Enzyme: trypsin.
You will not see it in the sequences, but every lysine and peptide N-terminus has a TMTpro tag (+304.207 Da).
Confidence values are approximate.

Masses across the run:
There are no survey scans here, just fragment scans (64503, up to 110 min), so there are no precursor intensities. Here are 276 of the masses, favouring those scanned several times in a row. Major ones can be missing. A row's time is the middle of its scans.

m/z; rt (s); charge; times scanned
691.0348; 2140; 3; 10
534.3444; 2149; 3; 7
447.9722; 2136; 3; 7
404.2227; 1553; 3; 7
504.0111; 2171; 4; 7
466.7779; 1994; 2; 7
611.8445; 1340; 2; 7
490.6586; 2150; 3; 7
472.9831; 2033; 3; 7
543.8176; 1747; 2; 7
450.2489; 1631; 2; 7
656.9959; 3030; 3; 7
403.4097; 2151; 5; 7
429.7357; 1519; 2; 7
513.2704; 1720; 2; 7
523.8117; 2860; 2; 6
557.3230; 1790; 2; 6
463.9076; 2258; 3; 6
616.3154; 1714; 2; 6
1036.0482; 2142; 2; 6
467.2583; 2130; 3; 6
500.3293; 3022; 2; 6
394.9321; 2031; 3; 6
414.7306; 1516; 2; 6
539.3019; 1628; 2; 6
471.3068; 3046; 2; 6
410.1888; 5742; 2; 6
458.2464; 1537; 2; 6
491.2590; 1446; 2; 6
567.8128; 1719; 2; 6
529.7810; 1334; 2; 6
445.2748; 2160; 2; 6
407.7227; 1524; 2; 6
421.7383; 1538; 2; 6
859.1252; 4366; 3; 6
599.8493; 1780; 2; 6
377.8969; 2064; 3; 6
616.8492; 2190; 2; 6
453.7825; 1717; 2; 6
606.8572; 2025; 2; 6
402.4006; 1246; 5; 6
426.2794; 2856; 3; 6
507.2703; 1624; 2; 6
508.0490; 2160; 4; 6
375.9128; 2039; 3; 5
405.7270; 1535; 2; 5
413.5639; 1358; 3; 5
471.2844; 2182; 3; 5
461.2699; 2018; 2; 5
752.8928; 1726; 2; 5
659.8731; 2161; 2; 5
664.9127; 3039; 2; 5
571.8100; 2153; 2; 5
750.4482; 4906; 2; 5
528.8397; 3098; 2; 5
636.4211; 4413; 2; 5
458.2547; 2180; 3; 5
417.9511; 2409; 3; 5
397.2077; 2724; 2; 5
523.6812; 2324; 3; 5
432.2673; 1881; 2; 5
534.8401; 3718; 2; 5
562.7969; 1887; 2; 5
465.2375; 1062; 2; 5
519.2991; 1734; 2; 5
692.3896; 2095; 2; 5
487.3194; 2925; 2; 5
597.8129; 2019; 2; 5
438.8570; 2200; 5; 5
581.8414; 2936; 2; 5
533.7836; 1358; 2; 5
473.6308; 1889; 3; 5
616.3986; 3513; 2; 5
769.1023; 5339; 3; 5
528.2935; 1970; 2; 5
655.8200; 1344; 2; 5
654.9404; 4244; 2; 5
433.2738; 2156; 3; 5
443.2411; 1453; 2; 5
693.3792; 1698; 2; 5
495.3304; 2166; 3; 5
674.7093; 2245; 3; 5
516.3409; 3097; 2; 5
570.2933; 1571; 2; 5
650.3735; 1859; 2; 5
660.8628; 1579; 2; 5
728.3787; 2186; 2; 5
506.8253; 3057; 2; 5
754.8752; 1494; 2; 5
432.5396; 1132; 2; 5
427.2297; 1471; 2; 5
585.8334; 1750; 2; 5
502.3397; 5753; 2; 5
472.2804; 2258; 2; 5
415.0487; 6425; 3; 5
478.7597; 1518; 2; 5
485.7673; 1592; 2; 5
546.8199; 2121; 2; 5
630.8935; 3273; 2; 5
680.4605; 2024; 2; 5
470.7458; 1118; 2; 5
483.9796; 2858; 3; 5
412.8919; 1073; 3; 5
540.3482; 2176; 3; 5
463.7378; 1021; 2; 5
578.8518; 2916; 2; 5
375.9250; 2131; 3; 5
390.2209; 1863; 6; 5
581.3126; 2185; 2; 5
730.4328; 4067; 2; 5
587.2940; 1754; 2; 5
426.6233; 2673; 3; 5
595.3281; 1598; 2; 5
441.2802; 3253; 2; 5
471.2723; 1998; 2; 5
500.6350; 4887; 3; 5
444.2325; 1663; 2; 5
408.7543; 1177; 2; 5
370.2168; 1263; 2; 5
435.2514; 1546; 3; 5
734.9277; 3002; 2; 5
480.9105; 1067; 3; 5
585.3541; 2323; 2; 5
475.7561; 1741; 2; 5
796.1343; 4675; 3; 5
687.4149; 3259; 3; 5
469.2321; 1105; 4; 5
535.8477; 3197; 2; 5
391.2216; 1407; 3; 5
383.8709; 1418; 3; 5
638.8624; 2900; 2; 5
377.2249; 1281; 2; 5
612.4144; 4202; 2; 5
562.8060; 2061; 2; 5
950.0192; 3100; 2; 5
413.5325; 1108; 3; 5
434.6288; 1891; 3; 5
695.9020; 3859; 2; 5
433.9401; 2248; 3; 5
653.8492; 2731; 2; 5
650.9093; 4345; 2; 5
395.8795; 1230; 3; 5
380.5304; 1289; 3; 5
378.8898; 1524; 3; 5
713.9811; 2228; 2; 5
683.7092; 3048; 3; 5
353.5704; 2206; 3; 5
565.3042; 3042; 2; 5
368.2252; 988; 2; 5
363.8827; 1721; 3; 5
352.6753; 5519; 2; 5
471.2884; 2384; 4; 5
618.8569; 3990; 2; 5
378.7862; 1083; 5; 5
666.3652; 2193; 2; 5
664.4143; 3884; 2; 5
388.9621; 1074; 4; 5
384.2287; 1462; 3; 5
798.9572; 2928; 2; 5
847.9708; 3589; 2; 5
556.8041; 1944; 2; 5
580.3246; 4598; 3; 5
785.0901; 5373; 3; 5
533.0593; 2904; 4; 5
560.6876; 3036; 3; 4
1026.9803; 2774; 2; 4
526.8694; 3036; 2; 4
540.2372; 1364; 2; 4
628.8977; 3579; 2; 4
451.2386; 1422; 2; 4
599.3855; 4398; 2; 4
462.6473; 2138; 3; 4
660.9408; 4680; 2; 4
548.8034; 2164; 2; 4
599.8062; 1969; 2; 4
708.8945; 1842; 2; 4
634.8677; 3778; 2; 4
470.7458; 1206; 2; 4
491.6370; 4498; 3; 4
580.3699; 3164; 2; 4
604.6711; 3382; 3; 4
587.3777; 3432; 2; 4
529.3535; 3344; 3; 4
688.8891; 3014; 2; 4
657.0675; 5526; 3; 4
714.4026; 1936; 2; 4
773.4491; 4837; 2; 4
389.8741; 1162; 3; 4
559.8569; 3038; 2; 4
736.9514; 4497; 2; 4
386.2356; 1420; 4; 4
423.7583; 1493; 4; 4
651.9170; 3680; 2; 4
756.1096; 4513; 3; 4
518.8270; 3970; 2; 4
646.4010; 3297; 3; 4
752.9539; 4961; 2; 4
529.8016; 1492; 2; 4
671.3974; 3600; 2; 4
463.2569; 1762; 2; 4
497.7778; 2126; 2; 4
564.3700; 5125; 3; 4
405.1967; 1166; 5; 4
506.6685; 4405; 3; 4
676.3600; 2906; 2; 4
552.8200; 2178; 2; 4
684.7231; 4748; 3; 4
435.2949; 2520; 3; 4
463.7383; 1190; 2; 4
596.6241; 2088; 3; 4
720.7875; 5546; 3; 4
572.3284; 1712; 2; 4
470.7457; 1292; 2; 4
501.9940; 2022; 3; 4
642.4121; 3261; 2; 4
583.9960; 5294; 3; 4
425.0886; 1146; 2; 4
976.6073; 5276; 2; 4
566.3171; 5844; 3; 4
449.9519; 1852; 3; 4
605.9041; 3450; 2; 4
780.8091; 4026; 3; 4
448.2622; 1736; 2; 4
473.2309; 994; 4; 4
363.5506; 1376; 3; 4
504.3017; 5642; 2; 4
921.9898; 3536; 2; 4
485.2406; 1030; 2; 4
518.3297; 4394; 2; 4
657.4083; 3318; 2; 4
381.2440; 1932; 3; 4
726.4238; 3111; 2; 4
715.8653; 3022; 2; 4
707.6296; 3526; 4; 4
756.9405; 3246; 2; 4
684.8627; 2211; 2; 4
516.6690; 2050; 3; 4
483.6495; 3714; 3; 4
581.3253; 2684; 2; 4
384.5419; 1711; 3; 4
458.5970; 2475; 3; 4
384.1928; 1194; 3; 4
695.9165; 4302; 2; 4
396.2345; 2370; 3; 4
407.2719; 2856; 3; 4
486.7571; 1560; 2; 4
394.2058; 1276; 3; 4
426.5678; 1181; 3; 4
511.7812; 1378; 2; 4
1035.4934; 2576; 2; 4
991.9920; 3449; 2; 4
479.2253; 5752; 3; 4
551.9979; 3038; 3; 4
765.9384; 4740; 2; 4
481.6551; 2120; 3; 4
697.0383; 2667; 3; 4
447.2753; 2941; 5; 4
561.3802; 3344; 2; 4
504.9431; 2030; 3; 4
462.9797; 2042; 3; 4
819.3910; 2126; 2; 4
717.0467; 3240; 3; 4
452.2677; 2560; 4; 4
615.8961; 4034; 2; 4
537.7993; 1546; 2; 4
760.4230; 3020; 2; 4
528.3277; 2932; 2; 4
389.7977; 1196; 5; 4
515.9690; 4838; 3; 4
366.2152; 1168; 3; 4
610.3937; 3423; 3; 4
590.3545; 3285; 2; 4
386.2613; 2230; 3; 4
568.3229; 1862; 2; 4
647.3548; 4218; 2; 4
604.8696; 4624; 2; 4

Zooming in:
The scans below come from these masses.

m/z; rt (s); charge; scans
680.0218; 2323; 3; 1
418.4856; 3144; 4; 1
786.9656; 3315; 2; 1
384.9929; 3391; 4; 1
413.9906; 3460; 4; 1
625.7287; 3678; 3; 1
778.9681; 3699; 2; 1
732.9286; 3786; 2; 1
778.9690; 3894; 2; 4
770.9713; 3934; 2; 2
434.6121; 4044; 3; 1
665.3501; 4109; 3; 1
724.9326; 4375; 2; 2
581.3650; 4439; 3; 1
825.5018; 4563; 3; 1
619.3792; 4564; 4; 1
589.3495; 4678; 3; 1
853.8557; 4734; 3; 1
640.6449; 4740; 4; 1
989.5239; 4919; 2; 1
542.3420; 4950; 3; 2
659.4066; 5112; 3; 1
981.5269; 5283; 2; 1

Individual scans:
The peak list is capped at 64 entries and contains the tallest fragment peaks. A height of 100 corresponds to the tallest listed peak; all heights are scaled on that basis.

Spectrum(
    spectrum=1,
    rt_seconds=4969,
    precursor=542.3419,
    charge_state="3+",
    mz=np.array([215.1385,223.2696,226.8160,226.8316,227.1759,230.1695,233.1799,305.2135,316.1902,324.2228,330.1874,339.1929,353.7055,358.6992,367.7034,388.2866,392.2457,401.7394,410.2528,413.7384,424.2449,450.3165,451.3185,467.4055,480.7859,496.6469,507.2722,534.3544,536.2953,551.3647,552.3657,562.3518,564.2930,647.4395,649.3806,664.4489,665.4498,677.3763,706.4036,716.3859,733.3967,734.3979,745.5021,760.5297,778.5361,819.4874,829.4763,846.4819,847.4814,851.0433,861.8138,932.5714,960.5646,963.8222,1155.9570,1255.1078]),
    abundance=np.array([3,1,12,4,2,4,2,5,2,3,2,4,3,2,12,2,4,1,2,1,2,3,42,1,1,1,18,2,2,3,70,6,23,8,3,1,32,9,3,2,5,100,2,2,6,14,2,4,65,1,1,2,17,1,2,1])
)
Likeliest peptide: SN[Deamidated]GIGLLLTK
Estimated confidence: confident
Annotated peaks: [(215.14, "int LT"), (227.18, "int LL"), (305.21, "whole tag"), (324.22, "y3-H2O++"), (392.25, "b1"), (451.32, "y1"), (507.27, "b2"), (534.35, "y2-H2O"), (536.30, "a3"), (551.36, "y8-NH3++"), (552.37, "y2"), (564.29, "b3"), (647.44, "y3-H2O"), (649.38, "a4"), (665.45, "y3"), (677.38, "b4"), (706.40, "a5"), (716.39, "b5-H2O"), (734.40, "b5"), (760.53, "y4-H2O"), (778.54, "y4"), (819.49, "a6"), (829.48, "b6-H2O"), (847.48, "b6"), (932.57, "a7"), (960.56, "b7")]

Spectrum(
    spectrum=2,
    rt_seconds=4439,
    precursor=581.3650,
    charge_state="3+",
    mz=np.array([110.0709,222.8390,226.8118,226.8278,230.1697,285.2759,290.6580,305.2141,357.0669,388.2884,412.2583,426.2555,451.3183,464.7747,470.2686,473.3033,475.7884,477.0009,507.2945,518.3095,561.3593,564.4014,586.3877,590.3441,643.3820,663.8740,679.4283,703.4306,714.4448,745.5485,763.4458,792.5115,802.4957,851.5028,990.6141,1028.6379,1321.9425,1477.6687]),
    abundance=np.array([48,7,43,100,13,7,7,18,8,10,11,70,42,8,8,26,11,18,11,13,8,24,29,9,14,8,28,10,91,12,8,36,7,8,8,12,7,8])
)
Likeliest peptide: PAIQHVLDLK
Estimated confidence: tentative
Alternative assignments: PALQHVLDLK [tentative]
Mass alone cannot separate the I and L versions.
Annotated peaks (top candidate): [(110.07, "imm H"), (305.21, "whole tag"), (426.26, "b5++"), (451.32, "y1"), (473.30, "b2"), (475.79, "b6++"), (564.40, "y2"), (586.39, "b3"), (679.43, "y3"), (714.44, "b4"), (792.51, "y4"), (851.50, "b5"), (1028.64, "y6")]

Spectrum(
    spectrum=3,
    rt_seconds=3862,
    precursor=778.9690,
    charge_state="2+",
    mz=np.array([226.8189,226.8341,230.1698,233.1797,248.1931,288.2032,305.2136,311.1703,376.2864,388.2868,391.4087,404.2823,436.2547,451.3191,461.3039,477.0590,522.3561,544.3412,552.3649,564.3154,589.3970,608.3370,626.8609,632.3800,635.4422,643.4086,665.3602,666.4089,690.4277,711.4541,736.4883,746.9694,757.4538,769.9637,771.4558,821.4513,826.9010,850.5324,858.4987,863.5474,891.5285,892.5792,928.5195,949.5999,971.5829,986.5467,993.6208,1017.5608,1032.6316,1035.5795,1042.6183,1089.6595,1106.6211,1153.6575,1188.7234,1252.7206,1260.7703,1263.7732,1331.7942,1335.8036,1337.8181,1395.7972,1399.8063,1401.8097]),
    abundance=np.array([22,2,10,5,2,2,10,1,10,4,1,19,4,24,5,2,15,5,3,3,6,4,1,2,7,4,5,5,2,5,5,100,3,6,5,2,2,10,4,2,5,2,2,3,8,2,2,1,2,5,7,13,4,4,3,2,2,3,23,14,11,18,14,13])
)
Likeliest peptide: VGM[Oxidation]VNTLAK
Estimated confidence: confident
Annotated peaks: [(305.21, "whole tag"), (376.29, "a1"), (404.28, "b1"), (451.32, "y1"), (461.30, "b2"), (522.36, "y2"), (544.34, "b3-CH4SO"), (608.34, "b3"), (635.44, "y3"), (643.41, "b4-CH4SO"), (736.49, "y4"), (746.97, "prec-CH4SO++"), (757.45, "b5-CH4SO"), (769.96, "prec-H2O++"), (821.45, "b5"), (850.53, "y5"), (858.50, "b6-CH4SO"), (949.60, "y6"), (971.58, "b7-CH4SO"), (1032.63, "y7-CH4SO"), (1035.58, "b7"), (1042.62, "b8-CH4SO"), (1089.66, "y8-CH4SO"), (1106.62, "b8"), (1153.66, "y8")]
Probably co-isolated: MQTIINTK (2+), giving y2 552.36, b2 564.32, b3 665.36, y3 666.41, b5 891.53, y5 892.58, y6 993.62

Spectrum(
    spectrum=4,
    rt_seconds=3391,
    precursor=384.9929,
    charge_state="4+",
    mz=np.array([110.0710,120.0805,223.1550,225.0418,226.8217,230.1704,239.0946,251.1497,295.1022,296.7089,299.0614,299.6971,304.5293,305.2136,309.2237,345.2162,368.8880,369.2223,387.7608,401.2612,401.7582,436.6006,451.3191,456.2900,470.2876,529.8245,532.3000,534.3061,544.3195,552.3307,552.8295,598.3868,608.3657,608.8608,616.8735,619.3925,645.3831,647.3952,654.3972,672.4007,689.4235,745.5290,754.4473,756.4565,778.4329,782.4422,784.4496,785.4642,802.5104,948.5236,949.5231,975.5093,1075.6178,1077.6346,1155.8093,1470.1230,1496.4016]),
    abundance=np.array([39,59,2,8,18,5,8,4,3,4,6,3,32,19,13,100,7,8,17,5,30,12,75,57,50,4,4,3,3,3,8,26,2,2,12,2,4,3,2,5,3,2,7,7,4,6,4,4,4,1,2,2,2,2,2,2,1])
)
Likeliest peptide: IRDLHFK
Estimated confidence: fairly confident
Annotated peaks: [(110.07, "imm H"), (120.08, "imm F"), (223.16, "int LH-CO"), (251.15, "int LH"), (299.70, "y2++"), (305.21, "whole tag"), (345.22, "b3++"), (401.76, "b4++"), (451.32, "y1"), (470.29, "b5++"), (598.39, "y2"), (672.40, "b3-NH3"), (689.42, "b3"), (802.51, "b4")]

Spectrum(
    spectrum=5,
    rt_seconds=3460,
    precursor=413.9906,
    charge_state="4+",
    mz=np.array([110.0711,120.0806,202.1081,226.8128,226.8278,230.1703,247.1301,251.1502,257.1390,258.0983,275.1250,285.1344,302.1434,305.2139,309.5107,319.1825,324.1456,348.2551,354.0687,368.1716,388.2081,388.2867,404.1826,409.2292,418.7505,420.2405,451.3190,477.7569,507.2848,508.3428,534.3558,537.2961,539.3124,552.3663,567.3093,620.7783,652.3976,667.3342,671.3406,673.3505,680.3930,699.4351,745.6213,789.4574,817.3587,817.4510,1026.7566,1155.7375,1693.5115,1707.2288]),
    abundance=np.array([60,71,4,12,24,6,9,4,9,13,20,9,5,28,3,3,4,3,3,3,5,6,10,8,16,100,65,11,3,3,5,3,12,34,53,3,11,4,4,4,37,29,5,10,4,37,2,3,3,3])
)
Likeliest peptide: DFIHHFTK
Estimated confidence: confident
Annotated peaks: [(110.07, "imm H"), (120.08, "imm F"), (247.13, "int HH-CO"), (251.15, "int IH"), (257.14, "int HF-CO"), (275.13, "int HH"), (285.13, "int HF"), (305.21, "whole tag"), (388.21, "int IHH"), (409.23, "b4++"), (418.75, "y4++"), (420.24, "b1"), (451.32, "y1"), (477.76, "b5++"), (534.36, "y2-H2O"), (539.31, "a2"), (552.37, "y2"), (567.31, "b2"), (652.40, "a3"), (680.39, "b3"), (699.44, "y3"), (789.46, "a4"), (817.45, "b4")]

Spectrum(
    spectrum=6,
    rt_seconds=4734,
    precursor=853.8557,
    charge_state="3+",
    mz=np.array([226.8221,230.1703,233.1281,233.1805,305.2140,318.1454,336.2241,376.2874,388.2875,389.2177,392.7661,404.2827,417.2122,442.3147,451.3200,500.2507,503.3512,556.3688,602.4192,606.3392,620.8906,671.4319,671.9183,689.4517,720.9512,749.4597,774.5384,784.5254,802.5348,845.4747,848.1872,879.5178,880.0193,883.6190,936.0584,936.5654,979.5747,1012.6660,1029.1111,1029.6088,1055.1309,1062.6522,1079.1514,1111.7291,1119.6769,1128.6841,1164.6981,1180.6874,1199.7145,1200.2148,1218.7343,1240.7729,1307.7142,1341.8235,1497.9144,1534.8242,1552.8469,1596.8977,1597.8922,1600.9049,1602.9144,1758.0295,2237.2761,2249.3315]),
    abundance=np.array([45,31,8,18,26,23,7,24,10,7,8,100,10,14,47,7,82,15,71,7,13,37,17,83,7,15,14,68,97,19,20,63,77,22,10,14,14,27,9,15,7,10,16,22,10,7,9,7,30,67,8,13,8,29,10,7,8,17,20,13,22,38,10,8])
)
Likeliest peptide: VVVSLPYGVTEVEKK
Estimated confidence: confident
Annotated peaks: [(305.21, "whole tag"), (318.15, "int PYG"), (376.29, "a1"), (404.28, "b1"), (417.21, "int PYGV"), (442.31, "y2++"), (451.32, "y1"), (503.35, "b2"), (556.37, "y4++"), (602.42, "b3"), (620.89, "y5++"), (689.45, "b4"), (720.95, "y7++"), (749.46, "y8++"), (774.54, "a5"), (784.53, "b5-H2O"), (802.53, "b5"), (848.19, "prec-NH3+++"), (879.52, "y10++"), (880.02, "y10++ M+1"), (883.62, "y2"), (936.06, "y11++"), (936.57, "y11++ M+1"), (979.57, "y12++"), (1012.67, "y3"), (1029.11, "y13++"), (1029.61, "y13++ M+1"), (1055.13, "b14++"), (1062.65, "b7"), (1111.73, "y4"), (1119.68, "b8"), (1218.73, "b9"), (1240.77, "y5"), (1341.82, "y6"), (1497.91, "y8"), (1758.03, "y10")]

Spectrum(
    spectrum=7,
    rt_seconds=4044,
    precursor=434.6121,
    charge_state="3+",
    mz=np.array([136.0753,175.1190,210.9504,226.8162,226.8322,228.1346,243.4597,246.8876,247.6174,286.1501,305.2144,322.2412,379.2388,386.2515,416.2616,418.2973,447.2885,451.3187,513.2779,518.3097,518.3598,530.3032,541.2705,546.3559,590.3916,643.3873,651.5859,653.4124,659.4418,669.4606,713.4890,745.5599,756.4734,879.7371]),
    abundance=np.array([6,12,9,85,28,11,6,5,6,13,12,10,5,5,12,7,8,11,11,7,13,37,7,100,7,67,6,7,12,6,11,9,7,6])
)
Likeliest peptide: QLILNIQR
Estimated confidence: confident
Annotated peaks: [(175.12, "y1"), (228.13, "int LN"), (286.15, "y2-NH3"), (305.21, "whole tag"), (416.26, "y3"), (513.28, "y4-NH3"), (518.36, "a2"), (530.30, "y4"), (546.36, "b2"), (643.39, "y5"), (659.44, "b3"), (756.47, "y6")]

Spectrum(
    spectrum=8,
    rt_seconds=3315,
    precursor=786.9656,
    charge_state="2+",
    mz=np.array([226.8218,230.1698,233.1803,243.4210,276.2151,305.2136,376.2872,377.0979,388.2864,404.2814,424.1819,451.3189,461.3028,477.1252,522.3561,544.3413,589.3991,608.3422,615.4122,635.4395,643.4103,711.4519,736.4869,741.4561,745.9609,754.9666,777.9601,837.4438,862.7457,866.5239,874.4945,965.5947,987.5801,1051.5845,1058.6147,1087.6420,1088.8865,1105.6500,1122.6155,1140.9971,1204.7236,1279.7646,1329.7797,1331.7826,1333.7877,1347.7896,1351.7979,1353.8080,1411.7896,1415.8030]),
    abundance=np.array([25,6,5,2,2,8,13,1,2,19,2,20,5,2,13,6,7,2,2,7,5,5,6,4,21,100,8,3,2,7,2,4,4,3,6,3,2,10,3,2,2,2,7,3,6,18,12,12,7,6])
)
Against scan 3, the neutral mass is about 15.99 Da heavier. The peaks in common include scan 3's b1, b2, y1, y2, y3 and y4. Moved by the same mass: that scan's b5 to 837.44, b7 to 1051.58, b8 to 1122.62.
Likeliest peptide: VGM[Dioxidation]VNTLAK
Estimated confidence: fairly confident
Annotated peaks: [(305.21, "whole tag"), (376.29, "a1"), (404.28, "b1"), (451.32, "y1"), (461.30, "b2"), (522.36, "y2"), (635.44, "y3"), (736.49, "y4"), (777.96, "prec-H2O++"), (837.44, "b5"), (1051.58, "b7"), (1122.62, "b8")]

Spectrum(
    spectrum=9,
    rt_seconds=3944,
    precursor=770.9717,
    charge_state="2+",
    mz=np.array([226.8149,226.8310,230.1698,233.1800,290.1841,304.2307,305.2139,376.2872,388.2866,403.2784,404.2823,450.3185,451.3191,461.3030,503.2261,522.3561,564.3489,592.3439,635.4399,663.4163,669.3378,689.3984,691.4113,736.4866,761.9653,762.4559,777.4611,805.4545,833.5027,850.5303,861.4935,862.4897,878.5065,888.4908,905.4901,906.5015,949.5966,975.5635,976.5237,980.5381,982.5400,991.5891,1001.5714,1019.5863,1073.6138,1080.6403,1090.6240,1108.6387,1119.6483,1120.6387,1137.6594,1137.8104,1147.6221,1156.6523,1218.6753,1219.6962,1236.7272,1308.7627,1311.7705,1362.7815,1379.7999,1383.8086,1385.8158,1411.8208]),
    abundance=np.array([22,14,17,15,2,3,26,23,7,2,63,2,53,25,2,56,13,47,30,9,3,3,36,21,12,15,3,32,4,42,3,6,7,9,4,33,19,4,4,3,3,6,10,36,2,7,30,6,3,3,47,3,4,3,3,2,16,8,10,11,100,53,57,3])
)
Compared with scan 3, the neutral mass is about 15.99 Da lighter. Shared peaks include scan 3's b1, b2, y1, y2, y3, y4, y5 and y6. Shifted by that mass: that scan's b3 to 592.34, b5 to 805.45, b7 to 1019.59, b8 to 1090.62, y8 to 1137.66.
Likeliest peptide: VGMVNTLAK
Estimated confidence: confident
Annotated peaks: [(305.21, "whole tag"), (376.29, "a1"), (404.28, "b1"), (451.32, "y1"), (461.30, "b2"), (522.36, "y2"), (564.35, "a3"), (592.34, "b3"), (635.44, "y3"), (663.42, "a4"), (691.41, "b4"), (736.49, "y4"), (761.97, "prec-H2O++"), (762.46, "prec-NH3++"), (777.46, "a5"), (805.45, "b5"), (833.50, "y5-NH3"), (850.53, "y5"), (878.51, "a6"), (888.49, "b6-H2O"), (906.50, "b6"), (949.60, "y6"), (991.59, "a7"), (1001.57, "b7-H2O"), (1019.59, "b7"), (1080.64, "y7"), (1090.62, "b8"), (1119.65, "y8-H2O"), (1120.64, "y8-NH3"), (1137.66, "y8")]

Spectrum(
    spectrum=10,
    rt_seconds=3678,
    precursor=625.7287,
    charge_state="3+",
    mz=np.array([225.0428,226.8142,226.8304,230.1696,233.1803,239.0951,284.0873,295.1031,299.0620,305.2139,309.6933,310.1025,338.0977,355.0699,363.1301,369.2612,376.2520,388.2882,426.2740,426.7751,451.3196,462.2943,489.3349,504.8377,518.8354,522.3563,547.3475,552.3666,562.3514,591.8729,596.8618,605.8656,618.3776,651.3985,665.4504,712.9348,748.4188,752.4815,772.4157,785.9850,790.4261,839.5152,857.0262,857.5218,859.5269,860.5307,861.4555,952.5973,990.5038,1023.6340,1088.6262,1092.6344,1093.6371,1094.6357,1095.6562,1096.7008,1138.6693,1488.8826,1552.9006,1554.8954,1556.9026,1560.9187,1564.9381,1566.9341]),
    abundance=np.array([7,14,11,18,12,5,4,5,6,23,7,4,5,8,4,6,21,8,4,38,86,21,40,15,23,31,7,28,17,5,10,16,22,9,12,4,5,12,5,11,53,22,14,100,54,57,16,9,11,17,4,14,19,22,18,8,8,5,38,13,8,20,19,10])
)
Likeliest peptide: KDALSSLTK
Estimated confidence: confident
Annotated peaks: [(305.21, "whole tag"), (369.26, "b1++"), (426.78, "b2++"), (451.32, "y1"), (462.29, "b3++"), (518.84, "b4++"), (552.37, "y2"), (562.35, "b5++"), (596.86, "b6-H2O++"), (605.87, "b6++"), (665.45, "y3"), (712.93, "b8++"), (752.48, "y4"), (839.52, "y5"), (952.60, "y6"), (1023.63, "y7"), (1138.67, "y8")]

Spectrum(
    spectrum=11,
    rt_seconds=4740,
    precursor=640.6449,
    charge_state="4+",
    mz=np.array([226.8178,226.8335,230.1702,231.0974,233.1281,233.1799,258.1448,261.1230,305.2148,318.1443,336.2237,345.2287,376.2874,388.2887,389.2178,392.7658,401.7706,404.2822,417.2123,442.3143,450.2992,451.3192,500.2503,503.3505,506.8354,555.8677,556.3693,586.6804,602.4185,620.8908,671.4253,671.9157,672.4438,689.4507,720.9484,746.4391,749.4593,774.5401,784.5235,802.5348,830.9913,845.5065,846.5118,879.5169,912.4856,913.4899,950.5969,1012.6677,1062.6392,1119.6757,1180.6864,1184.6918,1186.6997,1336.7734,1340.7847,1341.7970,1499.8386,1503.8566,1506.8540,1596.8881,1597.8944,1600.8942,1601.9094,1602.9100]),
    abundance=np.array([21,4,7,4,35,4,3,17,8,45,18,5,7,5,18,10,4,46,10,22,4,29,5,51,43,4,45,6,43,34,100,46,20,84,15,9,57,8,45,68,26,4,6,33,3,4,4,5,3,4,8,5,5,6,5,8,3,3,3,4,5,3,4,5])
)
The same neutral mass as scan 6, at another charge and at about the same time. Recurring here: that scan's y1, y2++, y3, y4++, y5++, y7++, y8++ and y10++.
Likeliest peptide: VVVSLPYGVTEVEKK
Estimated confidence: confident
Annotated peaks: [(231.10, "int TE"), (233.13, "int PY-CO"), (258.14, "int GVT"), (261.12, "int PY"), (305.21, "whole tag"), (318.14, "int PYG"), (376.29, "a1"), (404.28, "b1"), (417.21, "int PYGV"), (442.31, "y2++"), (451.32, "y1"), (503.35, "b2"), (506.84, "y3++"), (556.37, "y4++"), (586.68, "y10+++"), (602.42, "b3"), (620.89, "y5++"), (689.45, "b4"), (720.95, "y7++"), (749.46, "y8++"), (774.54, "a5"), (784.52, "b5-H2O"), (802.53, "b5"), (830.99, "y9++"), (879.52, "y10++"), (1012.67, "y3"), (1119.68, "b8")]

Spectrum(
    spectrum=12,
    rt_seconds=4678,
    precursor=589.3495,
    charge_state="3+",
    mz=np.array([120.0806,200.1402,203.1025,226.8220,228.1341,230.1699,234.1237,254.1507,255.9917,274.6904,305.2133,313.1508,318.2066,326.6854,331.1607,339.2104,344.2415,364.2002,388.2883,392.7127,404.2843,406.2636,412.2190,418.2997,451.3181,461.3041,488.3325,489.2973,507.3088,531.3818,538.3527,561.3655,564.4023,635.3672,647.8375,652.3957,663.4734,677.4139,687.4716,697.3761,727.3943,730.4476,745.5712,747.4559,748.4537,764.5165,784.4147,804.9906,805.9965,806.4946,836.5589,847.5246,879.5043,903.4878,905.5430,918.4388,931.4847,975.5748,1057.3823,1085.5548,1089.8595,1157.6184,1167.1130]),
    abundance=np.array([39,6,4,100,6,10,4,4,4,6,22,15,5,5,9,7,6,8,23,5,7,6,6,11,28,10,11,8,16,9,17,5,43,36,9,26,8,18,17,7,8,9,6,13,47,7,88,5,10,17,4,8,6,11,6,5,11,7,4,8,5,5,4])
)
Likeliest peptide: TTYGGFATVKL
Estimated confidence: confident
Annotated peaks: [(120.08, "imm F"), (305.21, "whole tag"), (406.26, "b1"), (489.30, "b2-H2O"), (507.31, "b2"), (564.40, "y2"), (663.47, "y3"), (727.39, "b4"), (764.52, "y4"), (784.41, "b5"), (903.49, "a6"), (931.48, "b6"), (1085.55, "b8-H2O")]

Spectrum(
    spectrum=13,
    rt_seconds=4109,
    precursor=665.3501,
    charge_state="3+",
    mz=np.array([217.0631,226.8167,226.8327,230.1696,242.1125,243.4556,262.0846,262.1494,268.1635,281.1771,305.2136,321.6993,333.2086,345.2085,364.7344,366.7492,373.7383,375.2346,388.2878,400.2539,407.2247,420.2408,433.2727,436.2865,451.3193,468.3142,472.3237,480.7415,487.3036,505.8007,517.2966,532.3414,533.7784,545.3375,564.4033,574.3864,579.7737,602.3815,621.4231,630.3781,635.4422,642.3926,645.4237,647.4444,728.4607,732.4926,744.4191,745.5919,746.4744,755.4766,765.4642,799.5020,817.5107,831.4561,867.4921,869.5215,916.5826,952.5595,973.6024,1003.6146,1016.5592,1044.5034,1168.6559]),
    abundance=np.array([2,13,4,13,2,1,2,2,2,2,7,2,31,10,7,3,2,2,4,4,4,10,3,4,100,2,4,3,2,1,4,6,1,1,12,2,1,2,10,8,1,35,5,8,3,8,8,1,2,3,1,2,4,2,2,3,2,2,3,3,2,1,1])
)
Likeliest peptide: DPLNSM[Oxidation]M[Oxidation]NIPAVLSR
Estimated confidence: confident
Annotated peaks: [(262.15, "y2"), (268.16, "int PAV"), (305.21, "whole tag"), (321.70, "y6++"), (375.23, "y3"), (420.24, "b1"), (517.30, "b2"), (545.34, "y5"), (602.38, "a3"), (630.38, "b3"), (642.39, "y6"), (744.42, "b4"), (755.48, "y7"), (831.46, "b5"), (869.52, "y8"), (952.56, "y9-CH4SO"), (1016.56, "y9")]

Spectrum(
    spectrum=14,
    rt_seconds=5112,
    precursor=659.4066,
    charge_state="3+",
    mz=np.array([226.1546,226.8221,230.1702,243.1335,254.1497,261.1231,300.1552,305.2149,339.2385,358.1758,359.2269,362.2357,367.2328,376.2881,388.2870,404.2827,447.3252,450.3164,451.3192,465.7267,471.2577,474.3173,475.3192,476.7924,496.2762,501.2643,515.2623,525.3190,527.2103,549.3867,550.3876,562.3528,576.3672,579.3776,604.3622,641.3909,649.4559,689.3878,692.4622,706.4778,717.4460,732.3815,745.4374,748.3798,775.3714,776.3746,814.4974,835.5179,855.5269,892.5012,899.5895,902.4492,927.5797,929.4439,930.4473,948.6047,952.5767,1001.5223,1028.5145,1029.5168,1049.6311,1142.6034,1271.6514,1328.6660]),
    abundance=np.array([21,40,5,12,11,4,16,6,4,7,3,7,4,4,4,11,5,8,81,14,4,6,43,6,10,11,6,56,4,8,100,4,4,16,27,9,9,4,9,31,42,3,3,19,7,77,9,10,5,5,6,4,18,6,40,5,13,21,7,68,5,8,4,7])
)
Likeliest peptide: VAELPLPPYIQK
Estimated confidence: confident
Annotated peaks: [(305.21, "whole tag"), (358.18, "int PPY"), (376.29, "a1"), (404.28, "b1"), (447.33, "a2"), (451.32, "y1"), (471.26, "int LPPY"), (475.32, "b2"), (476.79, "y5++"), (525.32, "y6++"), (562.35, "y2-NH3"), (576.37, "a3"), (579.38, "y2"), (604.36, "b3"), (692.46, "y3"), (717.45, "b4"), (814.50, "b5"), (855.53, "y4"), (899.59, "a6"), (927.58, "b6"), (952.58, "y5"), (1049.63, "y6")]

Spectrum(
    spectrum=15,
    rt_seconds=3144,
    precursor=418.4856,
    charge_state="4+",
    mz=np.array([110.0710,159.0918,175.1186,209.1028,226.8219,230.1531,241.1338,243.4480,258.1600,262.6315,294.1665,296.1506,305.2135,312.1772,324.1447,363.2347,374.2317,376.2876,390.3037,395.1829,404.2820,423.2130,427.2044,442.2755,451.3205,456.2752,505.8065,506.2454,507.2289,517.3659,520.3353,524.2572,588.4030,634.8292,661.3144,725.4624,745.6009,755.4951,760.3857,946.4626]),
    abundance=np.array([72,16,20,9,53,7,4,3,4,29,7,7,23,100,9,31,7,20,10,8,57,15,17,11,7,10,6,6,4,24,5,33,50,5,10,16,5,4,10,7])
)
Likeliest peptide: VLAHWVHPDHR
Estimated confidence: confident
Annotated peaks: [(110.07, "imm H"), (159.09, "imm W"), (175.12, "y1"), (209.10, "int AH"), (262.63, "y4++"), (294.17, "y2-H2O"), (296.15, "int HW-CO"), (305.21, "whole tag"), (312.18, "y2"), (324.14, "int HW"), (363.23, "b4++"), (376.29, "a1"), (395.18, "int AHW"), (404.28, "b1"), (423.21, "int HWV"), (427.20, "y3"), (456.28, "b5++"), (505.81, "b6++"), (506.25, "y4-H2O"), (507.23, "y4-NH3"), (517.37, "b2"), (524.26, "y4"), (588.40, "b3"), (661.31, "y5"), (725.46, "b4"), (760.39, "y6"), (946.46, "y7")]

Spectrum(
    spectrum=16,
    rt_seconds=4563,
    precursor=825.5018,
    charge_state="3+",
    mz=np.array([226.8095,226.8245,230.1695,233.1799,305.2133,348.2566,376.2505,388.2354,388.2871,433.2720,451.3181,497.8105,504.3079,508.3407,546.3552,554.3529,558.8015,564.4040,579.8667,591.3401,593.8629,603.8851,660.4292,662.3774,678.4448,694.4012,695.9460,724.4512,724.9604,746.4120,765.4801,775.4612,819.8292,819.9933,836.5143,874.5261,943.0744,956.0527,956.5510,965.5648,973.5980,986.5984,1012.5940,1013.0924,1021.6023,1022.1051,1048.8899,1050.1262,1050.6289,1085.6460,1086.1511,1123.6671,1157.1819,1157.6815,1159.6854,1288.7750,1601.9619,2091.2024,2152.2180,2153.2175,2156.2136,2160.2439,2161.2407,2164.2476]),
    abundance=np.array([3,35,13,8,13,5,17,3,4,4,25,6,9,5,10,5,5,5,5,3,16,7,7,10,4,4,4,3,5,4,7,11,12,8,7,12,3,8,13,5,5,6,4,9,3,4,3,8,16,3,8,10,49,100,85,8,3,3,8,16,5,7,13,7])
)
Likeliest peptide: AGASALVVGRPILEASNIK
Estimated confidence: confident
Annotated peaks: [(305.21, "whole tag"), (348.26, "a1"), (376.25, "b1"), (433.27, "b2"), (451.32, "y1"), (504.31, "b3"), (564.40, "y2"), (591.34, "b4"), (593.86, "b10++"), (662.38, "b5"), (678.44, "y3"), (765.48, "y4"), (775.46, "b6"), (819.83, "prec-NH3+++"), (819.99, "b14++"), (836.51, "y5"), (874.53, "b7"), (956.05, "b17++"), (956.55, "b17++ M+1"), (965.56, "y6"), (973.60, "b8"), (1012.59, "b18++"), (1013.09, "b18++ M+1"), (1050.13, "y18++"), (1050.63, "y18++ M+1"), (1288.78, "y9")]

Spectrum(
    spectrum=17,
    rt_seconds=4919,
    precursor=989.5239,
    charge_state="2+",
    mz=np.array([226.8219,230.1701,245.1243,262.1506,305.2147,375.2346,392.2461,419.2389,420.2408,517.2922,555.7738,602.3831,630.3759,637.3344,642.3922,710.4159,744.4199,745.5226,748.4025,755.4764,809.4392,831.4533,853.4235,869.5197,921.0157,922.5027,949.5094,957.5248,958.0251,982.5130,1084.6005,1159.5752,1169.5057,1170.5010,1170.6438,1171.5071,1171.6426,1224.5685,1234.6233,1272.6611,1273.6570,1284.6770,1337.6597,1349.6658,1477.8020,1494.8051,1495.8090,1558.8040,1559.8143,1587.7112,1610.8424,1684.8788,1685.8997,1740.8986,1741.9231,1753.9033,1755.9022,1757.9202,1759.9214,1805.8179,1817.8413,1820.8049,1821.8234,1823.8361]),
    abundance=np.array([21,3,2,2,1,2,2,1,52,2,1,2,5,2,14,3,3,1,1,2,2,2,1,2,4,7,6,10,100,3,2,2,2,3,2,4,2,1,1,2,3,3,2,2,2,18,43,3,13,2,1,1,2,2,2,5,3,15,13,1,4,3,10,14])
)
Relative to scan 13, this peptide measures about 16.00 Da lighter. The peaks in common include scan 13's b3, b4, b5, y2, y3, y6, y7 and y8.
Likeliest peptide: DPLNSM[Oxidation]MNIPAVLSR
Estimated confidence: tentative
Alternative assignments: DPLNSMM[Oxidation]NIPAVLSR [tentative]
Too few site-determining ions to place the modification firmly.
Annotated peaks (top candidate): [(245.12, "y2-NH3"), (262.15, "y2"), (305.21, "whole tag"), (375.23, "y3"), (392.25, "a1"), (420.24, "b1"), (517.29, "b2"), (602.38, "a3"), (630.38, "b3"), (642.39, "y6"), (744.42, "b4"), (755.48, "y7"), (831.45, "b5"), (869.52, "y8"), (957.52, "prec-CH4SO++"), (1159.58, "b8-CH4SO"), (1234.62, "y11"), (1272.66, "b9-CH4SO"), (1273.66, "b9-CH4SO M+1"), (1284.68, "y12-CH4SO"), (1494.81, "y14-CH4SO"), (1558.80, "y14")]

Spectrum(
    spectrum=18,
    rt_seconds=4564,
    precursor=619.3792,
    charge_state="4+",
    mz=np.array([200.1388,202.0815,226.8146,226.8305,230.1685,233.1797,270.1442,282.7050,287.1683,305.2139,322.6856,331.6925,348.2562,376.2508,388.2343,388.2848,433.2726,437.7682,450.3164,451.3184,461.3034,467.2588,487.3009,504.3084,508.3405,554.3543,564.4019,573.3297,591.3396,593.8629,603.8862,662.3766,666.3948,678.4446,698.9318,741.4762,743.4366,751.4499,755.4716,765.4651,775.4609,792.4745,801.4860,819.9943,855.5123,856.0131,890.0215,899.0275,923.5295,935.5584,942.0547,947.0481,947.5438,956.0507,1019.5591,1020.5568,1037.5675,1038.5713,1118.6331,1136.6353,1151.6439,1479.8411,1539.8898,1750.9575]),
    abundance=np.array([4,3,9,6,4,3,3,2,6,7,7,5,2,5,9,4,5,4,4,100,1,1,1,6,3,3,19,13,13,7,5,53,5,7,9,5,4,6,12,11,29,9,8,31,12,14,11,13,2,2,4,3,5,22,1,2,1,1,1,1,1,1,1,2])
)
The same neutral mass as scan 16, in a different charge state and at about the same time. Recurring here: that scan's b5, b6, b10++, b14++, b17++, y1, y2 and y3.
Likeliest peptide: AGASALVVGRPILEASNIK
Estimated confidence: confident
Annotated peaks: [(202.08, "int SN"), (282.71, "y2++"), (305.21, "whole tag"), (348.26, "a1"), (376.25, "b1"), (433.27, "b2"), (451.32, "y1"), (504.31, "b3"), (564.40, "y2"), (573.33, "b4-H2O"), (591.34, "b4"), (593.86, "b10++"), (662.38, "b5"), (678.44, "y3"), (698.93, "b12++"), (751.45, "y11++"), (755.47, "b13++"), (775.46, "b6"), (792.47, "y12-NH3++"), (819.99, "b14++"), (855.51, "b15++"), (856.01, "b15++ M+1"), (890.02, "b16-H2O++"), (899.03, "b16++"), (947.05, "b17-H2O++"), (947.54, "y6-H2O"), (956.05, "b17++")]

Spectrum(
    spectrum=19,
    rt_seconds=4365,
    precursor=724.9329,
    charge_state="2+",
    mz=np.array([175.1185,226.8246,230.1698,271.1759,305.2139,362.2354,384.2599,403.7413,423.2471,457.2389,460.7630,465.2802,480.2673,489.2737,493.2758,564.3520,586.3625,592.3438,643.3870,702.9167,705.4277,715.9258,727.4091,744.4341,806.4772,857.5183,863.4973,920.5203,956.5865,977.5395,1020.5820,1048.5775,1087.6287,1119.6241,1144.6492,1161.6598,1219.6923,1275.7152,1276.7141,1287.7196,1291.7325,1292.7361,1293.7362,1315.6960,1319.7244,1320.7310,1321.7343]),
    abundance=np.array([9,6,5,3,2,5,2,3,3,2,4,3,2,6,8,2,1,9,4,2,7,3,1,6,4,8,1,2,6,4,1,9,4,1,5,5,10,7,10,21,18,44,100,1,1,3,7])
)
Likeliest peptide: GMVLTGGGALLR
Estimated confidence: confident
Annotated peaks: [(175.12, "y1"), (271.18, "y2-NH3"), (305.21, "whole tag"), (362.24, "b1"), (384.26, "y3-NH3"), (465.28, "a2"), (493.28, "b2"), (564.35, "a3"), (586.36, "y6"), (592.34, "b3"), (643.39, "y7"), (705.43, "b4"), (715.93, "prec-H2O++"), (727.41, "y8-NH3"), (744.43, "y8"), (806.48, "b5"), (857.52, "y9"), (863.50, "b6"), (920.52, "b7"), (956.59, "y10"), (977.54, "b8"), (1020.58, "a9"), (1048.58, "b9"), (1087.63, "y11"), (1161.66, "b10")]

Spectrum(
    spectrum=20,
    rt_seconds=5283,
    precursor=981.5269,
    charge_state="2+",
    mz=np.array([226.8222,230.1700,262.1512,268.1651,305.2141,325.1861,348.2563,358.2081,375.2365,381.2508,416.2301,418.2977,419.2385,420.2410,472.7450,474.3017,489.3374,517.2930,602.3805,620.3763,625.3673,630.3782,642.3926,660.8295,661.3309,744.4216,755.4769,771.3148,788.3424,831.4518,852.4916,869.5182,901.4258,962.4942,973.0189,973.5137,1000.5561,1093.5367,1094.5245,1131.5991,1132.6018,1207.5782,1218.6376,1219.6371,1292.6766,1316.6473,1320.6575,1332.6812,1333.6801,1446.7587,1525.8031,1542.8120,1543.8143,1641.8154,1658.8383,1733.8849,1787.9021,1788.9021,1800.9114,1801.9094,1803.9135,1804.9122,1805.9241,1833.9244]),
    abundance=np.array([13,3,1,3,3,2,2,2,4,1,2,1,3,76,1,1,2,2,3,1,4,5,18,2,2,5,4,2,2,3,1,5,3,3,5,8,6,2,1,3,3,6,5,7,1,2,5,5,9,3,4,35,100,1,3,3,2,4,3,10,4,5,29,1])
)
Compared with scan 13, the neutral mass is about 31.99 Da lighter. The peaks in common include that scan's b3, b4, b5, y2, y3, y6, y7 and y8.
Likeliest peptide: DPLNSMMNIPAVLSR
Estimated confidence: confident
Annotated peaks: [(262.15, "y2"), (268.17, "int PAV"), (305.21, "whole tag"), (325.19, "int PLN"), (358.21, "y3-NH3"), (375.24, "y3"), (381.25, "int IPAV"), (420.24, "b1"), (474.30, "y4"), (517.29, "b2"), (602.38, "a3"), (625.37, "y6-NH3"), (630.38, "b3"), (642.39, "y6"), (744.42, "b4"), (755.48, "y7"), (831.45, "b5"), (852.49, "y8-NH3"), (869.52, "y8"), (962.49, "b6"), (973.02, "prec-NH3++"), (973.51, "prec-NH3++ M+1"), (1000.56, "y9"), (1093.54, "b7"), (1131.60, "y10"), (1132.60, "y10 M+1"), (1207.58, "b8"), (1218.64, "y11"), (1219.64, "y11 M+1"), (1320.66, "b9"), (1332.68, "y12"), (1542.81, "y14")]

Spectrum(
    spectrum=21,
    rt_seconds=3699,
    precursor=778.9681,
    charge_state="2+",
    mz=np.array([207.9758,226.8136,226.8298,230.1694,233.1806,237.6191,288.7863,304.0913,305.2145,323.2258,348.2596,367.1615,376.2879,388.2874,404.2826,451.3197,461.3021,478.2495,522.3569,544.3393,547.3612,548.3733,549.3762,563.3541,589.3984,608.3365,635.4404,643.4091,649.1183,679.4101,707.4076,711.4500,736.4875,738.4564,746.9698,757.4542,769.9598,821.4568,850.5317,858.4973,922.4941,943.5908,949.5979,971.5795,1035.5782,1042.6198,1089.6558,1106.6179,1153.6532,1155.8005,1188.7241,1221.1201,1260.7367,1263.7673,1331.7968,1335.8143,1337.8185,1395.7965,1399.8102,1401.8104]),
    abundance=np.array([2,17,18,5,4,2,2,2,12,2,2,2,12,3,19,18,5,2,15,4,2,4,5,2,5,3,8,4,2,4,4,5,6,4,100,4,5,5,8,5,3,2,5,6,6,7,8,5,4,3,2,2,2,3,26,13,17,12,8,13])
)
The same precursor as scan 3, but 3 min earlier. Recurring here: that scan's b8, y1, y2, y3, y4, y5, y6 and y8.
Likeliest peptide: VGM[Oxidation]VNTLAK
Estimated confidence: confident
Annotated peaks: [(305.21, "whole tag"), (376.29, "a1"), (404.28, "b1"), (451.32, "y1"), (461.30, "b2"), (522.36, "y2"), (544.34, "b3-CH4SO"), (608.34, "b3"), (635.44, "y3"), (643.41, "b4-CH4SO"), (679.41, "a4"), (707.41, "b4"), (736.49, "y4"), (746.97, "prec-CH4SO++"), (757.45, "b5-CH4SO"), (769.96, "prec-H2O++"), (821.46, "b5"), (850.53, "y5"), (858.50, "b6-CH4SO"), (922.49, "b6"), (949.60, "y6"), (971.58, "b7-CH4SO"), (1035.58, "b7"), (1042.62, "b8-CH4SO"), (1089.66, "y8-CH4SO"), (1106.62, "b8"), (1153.65, "y8")]

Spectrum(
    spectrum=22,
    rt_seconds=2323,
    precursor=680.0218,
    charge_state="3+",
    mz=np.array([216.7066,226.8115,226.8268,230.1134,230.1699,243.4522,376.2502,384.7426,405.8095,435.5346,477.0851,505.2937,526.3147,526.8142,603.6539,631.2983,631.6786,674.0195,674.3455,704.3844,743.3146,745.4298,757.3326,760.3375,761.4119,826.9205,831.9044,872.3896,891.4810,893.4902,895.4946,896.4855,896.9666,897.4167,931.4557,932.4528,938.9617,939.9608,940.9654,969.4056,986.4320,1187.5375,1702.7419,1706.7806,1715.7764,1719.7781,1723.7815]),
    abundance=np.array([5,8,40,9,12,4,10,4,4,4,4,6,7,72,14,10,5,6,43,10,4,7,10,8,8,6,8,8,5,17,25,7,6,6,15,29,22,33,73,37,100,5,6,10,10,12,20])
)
Likeliest peptide: AEKDPEEGGMRPN
Estimated confidence: confident
Annotated peaks: [(230.11, "y2"), (376.25, "b1"), (505.29, "b2"), (526.81, "b4++"), (631.30, "y6"), (674.02, "prec-H2O+++"), (674.35, "prec-NH3+++"), (704.38, "b7++"), (743.31, "y7-NH3"), (760.34, "y7"), (761.41, "b9++"), (826.92, "b10++"), (831.90, "y12++"), (969.41, "y9-NH3"), (986.43, "y9")]

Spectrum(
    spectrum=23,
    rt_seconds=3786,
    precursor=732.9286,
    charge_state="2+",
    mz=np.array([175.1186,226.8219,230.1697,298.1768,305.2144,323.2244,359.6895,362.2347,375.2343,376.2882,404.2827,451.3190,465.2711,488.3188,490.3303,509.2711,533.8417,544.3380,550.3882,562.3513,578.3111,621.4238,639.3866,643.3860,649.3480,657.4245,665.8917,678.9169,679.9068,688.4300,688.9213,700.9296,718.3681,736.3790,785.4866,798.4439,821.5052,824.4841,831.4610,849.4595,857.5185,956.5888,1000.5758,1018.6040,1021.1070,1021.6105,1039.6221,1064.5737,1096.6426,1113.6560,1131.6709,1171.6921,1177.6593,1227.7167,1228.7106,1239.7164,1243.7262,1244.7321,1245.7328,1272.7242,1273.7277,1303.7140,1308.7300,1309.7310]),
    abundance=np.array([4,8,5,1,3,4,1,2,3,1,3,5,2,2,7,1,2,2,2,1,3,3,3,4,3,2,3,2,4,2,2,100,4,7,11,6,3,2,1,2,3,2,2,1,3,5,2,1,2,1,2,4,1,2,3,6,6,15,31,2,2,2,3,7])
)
Relative to scan 19, this peptide measures about 15.99 Da heavier. Recurring here: that scan's b1, y1, y7, y9 and y10. Shifted by that mass: that scan's b2 to 509.27, b9 to 1064.57, b10 to 1177.66.
Likeliest peptide: GM[Oxidation]VLTGGGALLR
Estimated confidence: fairly confident
Annotated peaks: [(175.12, "y1"), (305.21, "whole tag"), (362.23, "b1"), (509.27, "b2"), (544.34, "b3-CH4SO"), (643.39, "y7"), (657.42, "b4-CH4SO"), (700.93, "prec-CH4SO++"), (857.52, "y9"), (956.59, "y10"), (1000.58, "b9-CH4SO"), (1039.62, "y11-CH4SO"), (1064.57, "b9"), (1113.66, "b10-CH4SO"), (1177.66, "b10"), (1272.72, "b11-H2O"), (1273.73, "b11-H2O M+1")]
Probably co-isolated: SADASLADM[Oxidation]NDPSLITVR (3+), giving y3 375.23, y4 488.32, b3 578.31, b4 649.35, y6 688.43, b5 736.38, y7 785.49, b6 849.46

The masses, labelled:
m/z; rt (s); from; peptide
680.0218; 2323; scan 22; AEKDPEEGGMRPN
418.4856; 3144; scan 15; VLAHWVHPDHR
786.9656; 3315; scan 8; VGM[Dioxidation]VNTLAK
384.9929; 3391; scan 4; IRDLHFK
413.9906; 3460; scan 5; DFIHHFTK
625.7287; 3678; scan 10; KDALSSLTK
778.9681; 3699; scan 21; VGM[Oxidation]VNTLAK
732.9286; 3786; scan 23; GM[Oxidation]VLTGGGALLR
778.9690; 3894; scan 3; VGM[Oxidation]VNTLAK
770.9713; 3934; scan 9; VGMVNTLAK
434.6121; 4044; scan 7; QLILNIQR
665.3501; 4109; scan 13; DPLNSM[Oxidation]M[Oxidation]NIPAVLSR
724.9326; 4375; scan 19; GMVLTGGGALLR
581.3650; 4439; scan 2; PAIQHVLDLK (I or L uncertain)
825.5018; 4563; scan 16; AGASALVVGRPILEASNIK
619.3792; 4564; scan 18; AGASALVVGRPILEASNIK
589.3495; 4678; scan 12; TTYGGFATVKL
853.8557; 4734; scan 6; VVVSLPYGVTEVEKK
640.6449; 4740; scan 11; VVVSLPYGVTEVEKK
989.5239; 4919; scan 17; DPLNSM[Oxidation]MNIPAVLSR (site uncertain)
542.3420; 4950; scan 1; SN[Deamidated]GIGLLLTK
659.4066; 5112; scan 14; VAELPLPPYIQK
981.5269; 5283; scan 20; DPLNSMMNIPAVLSR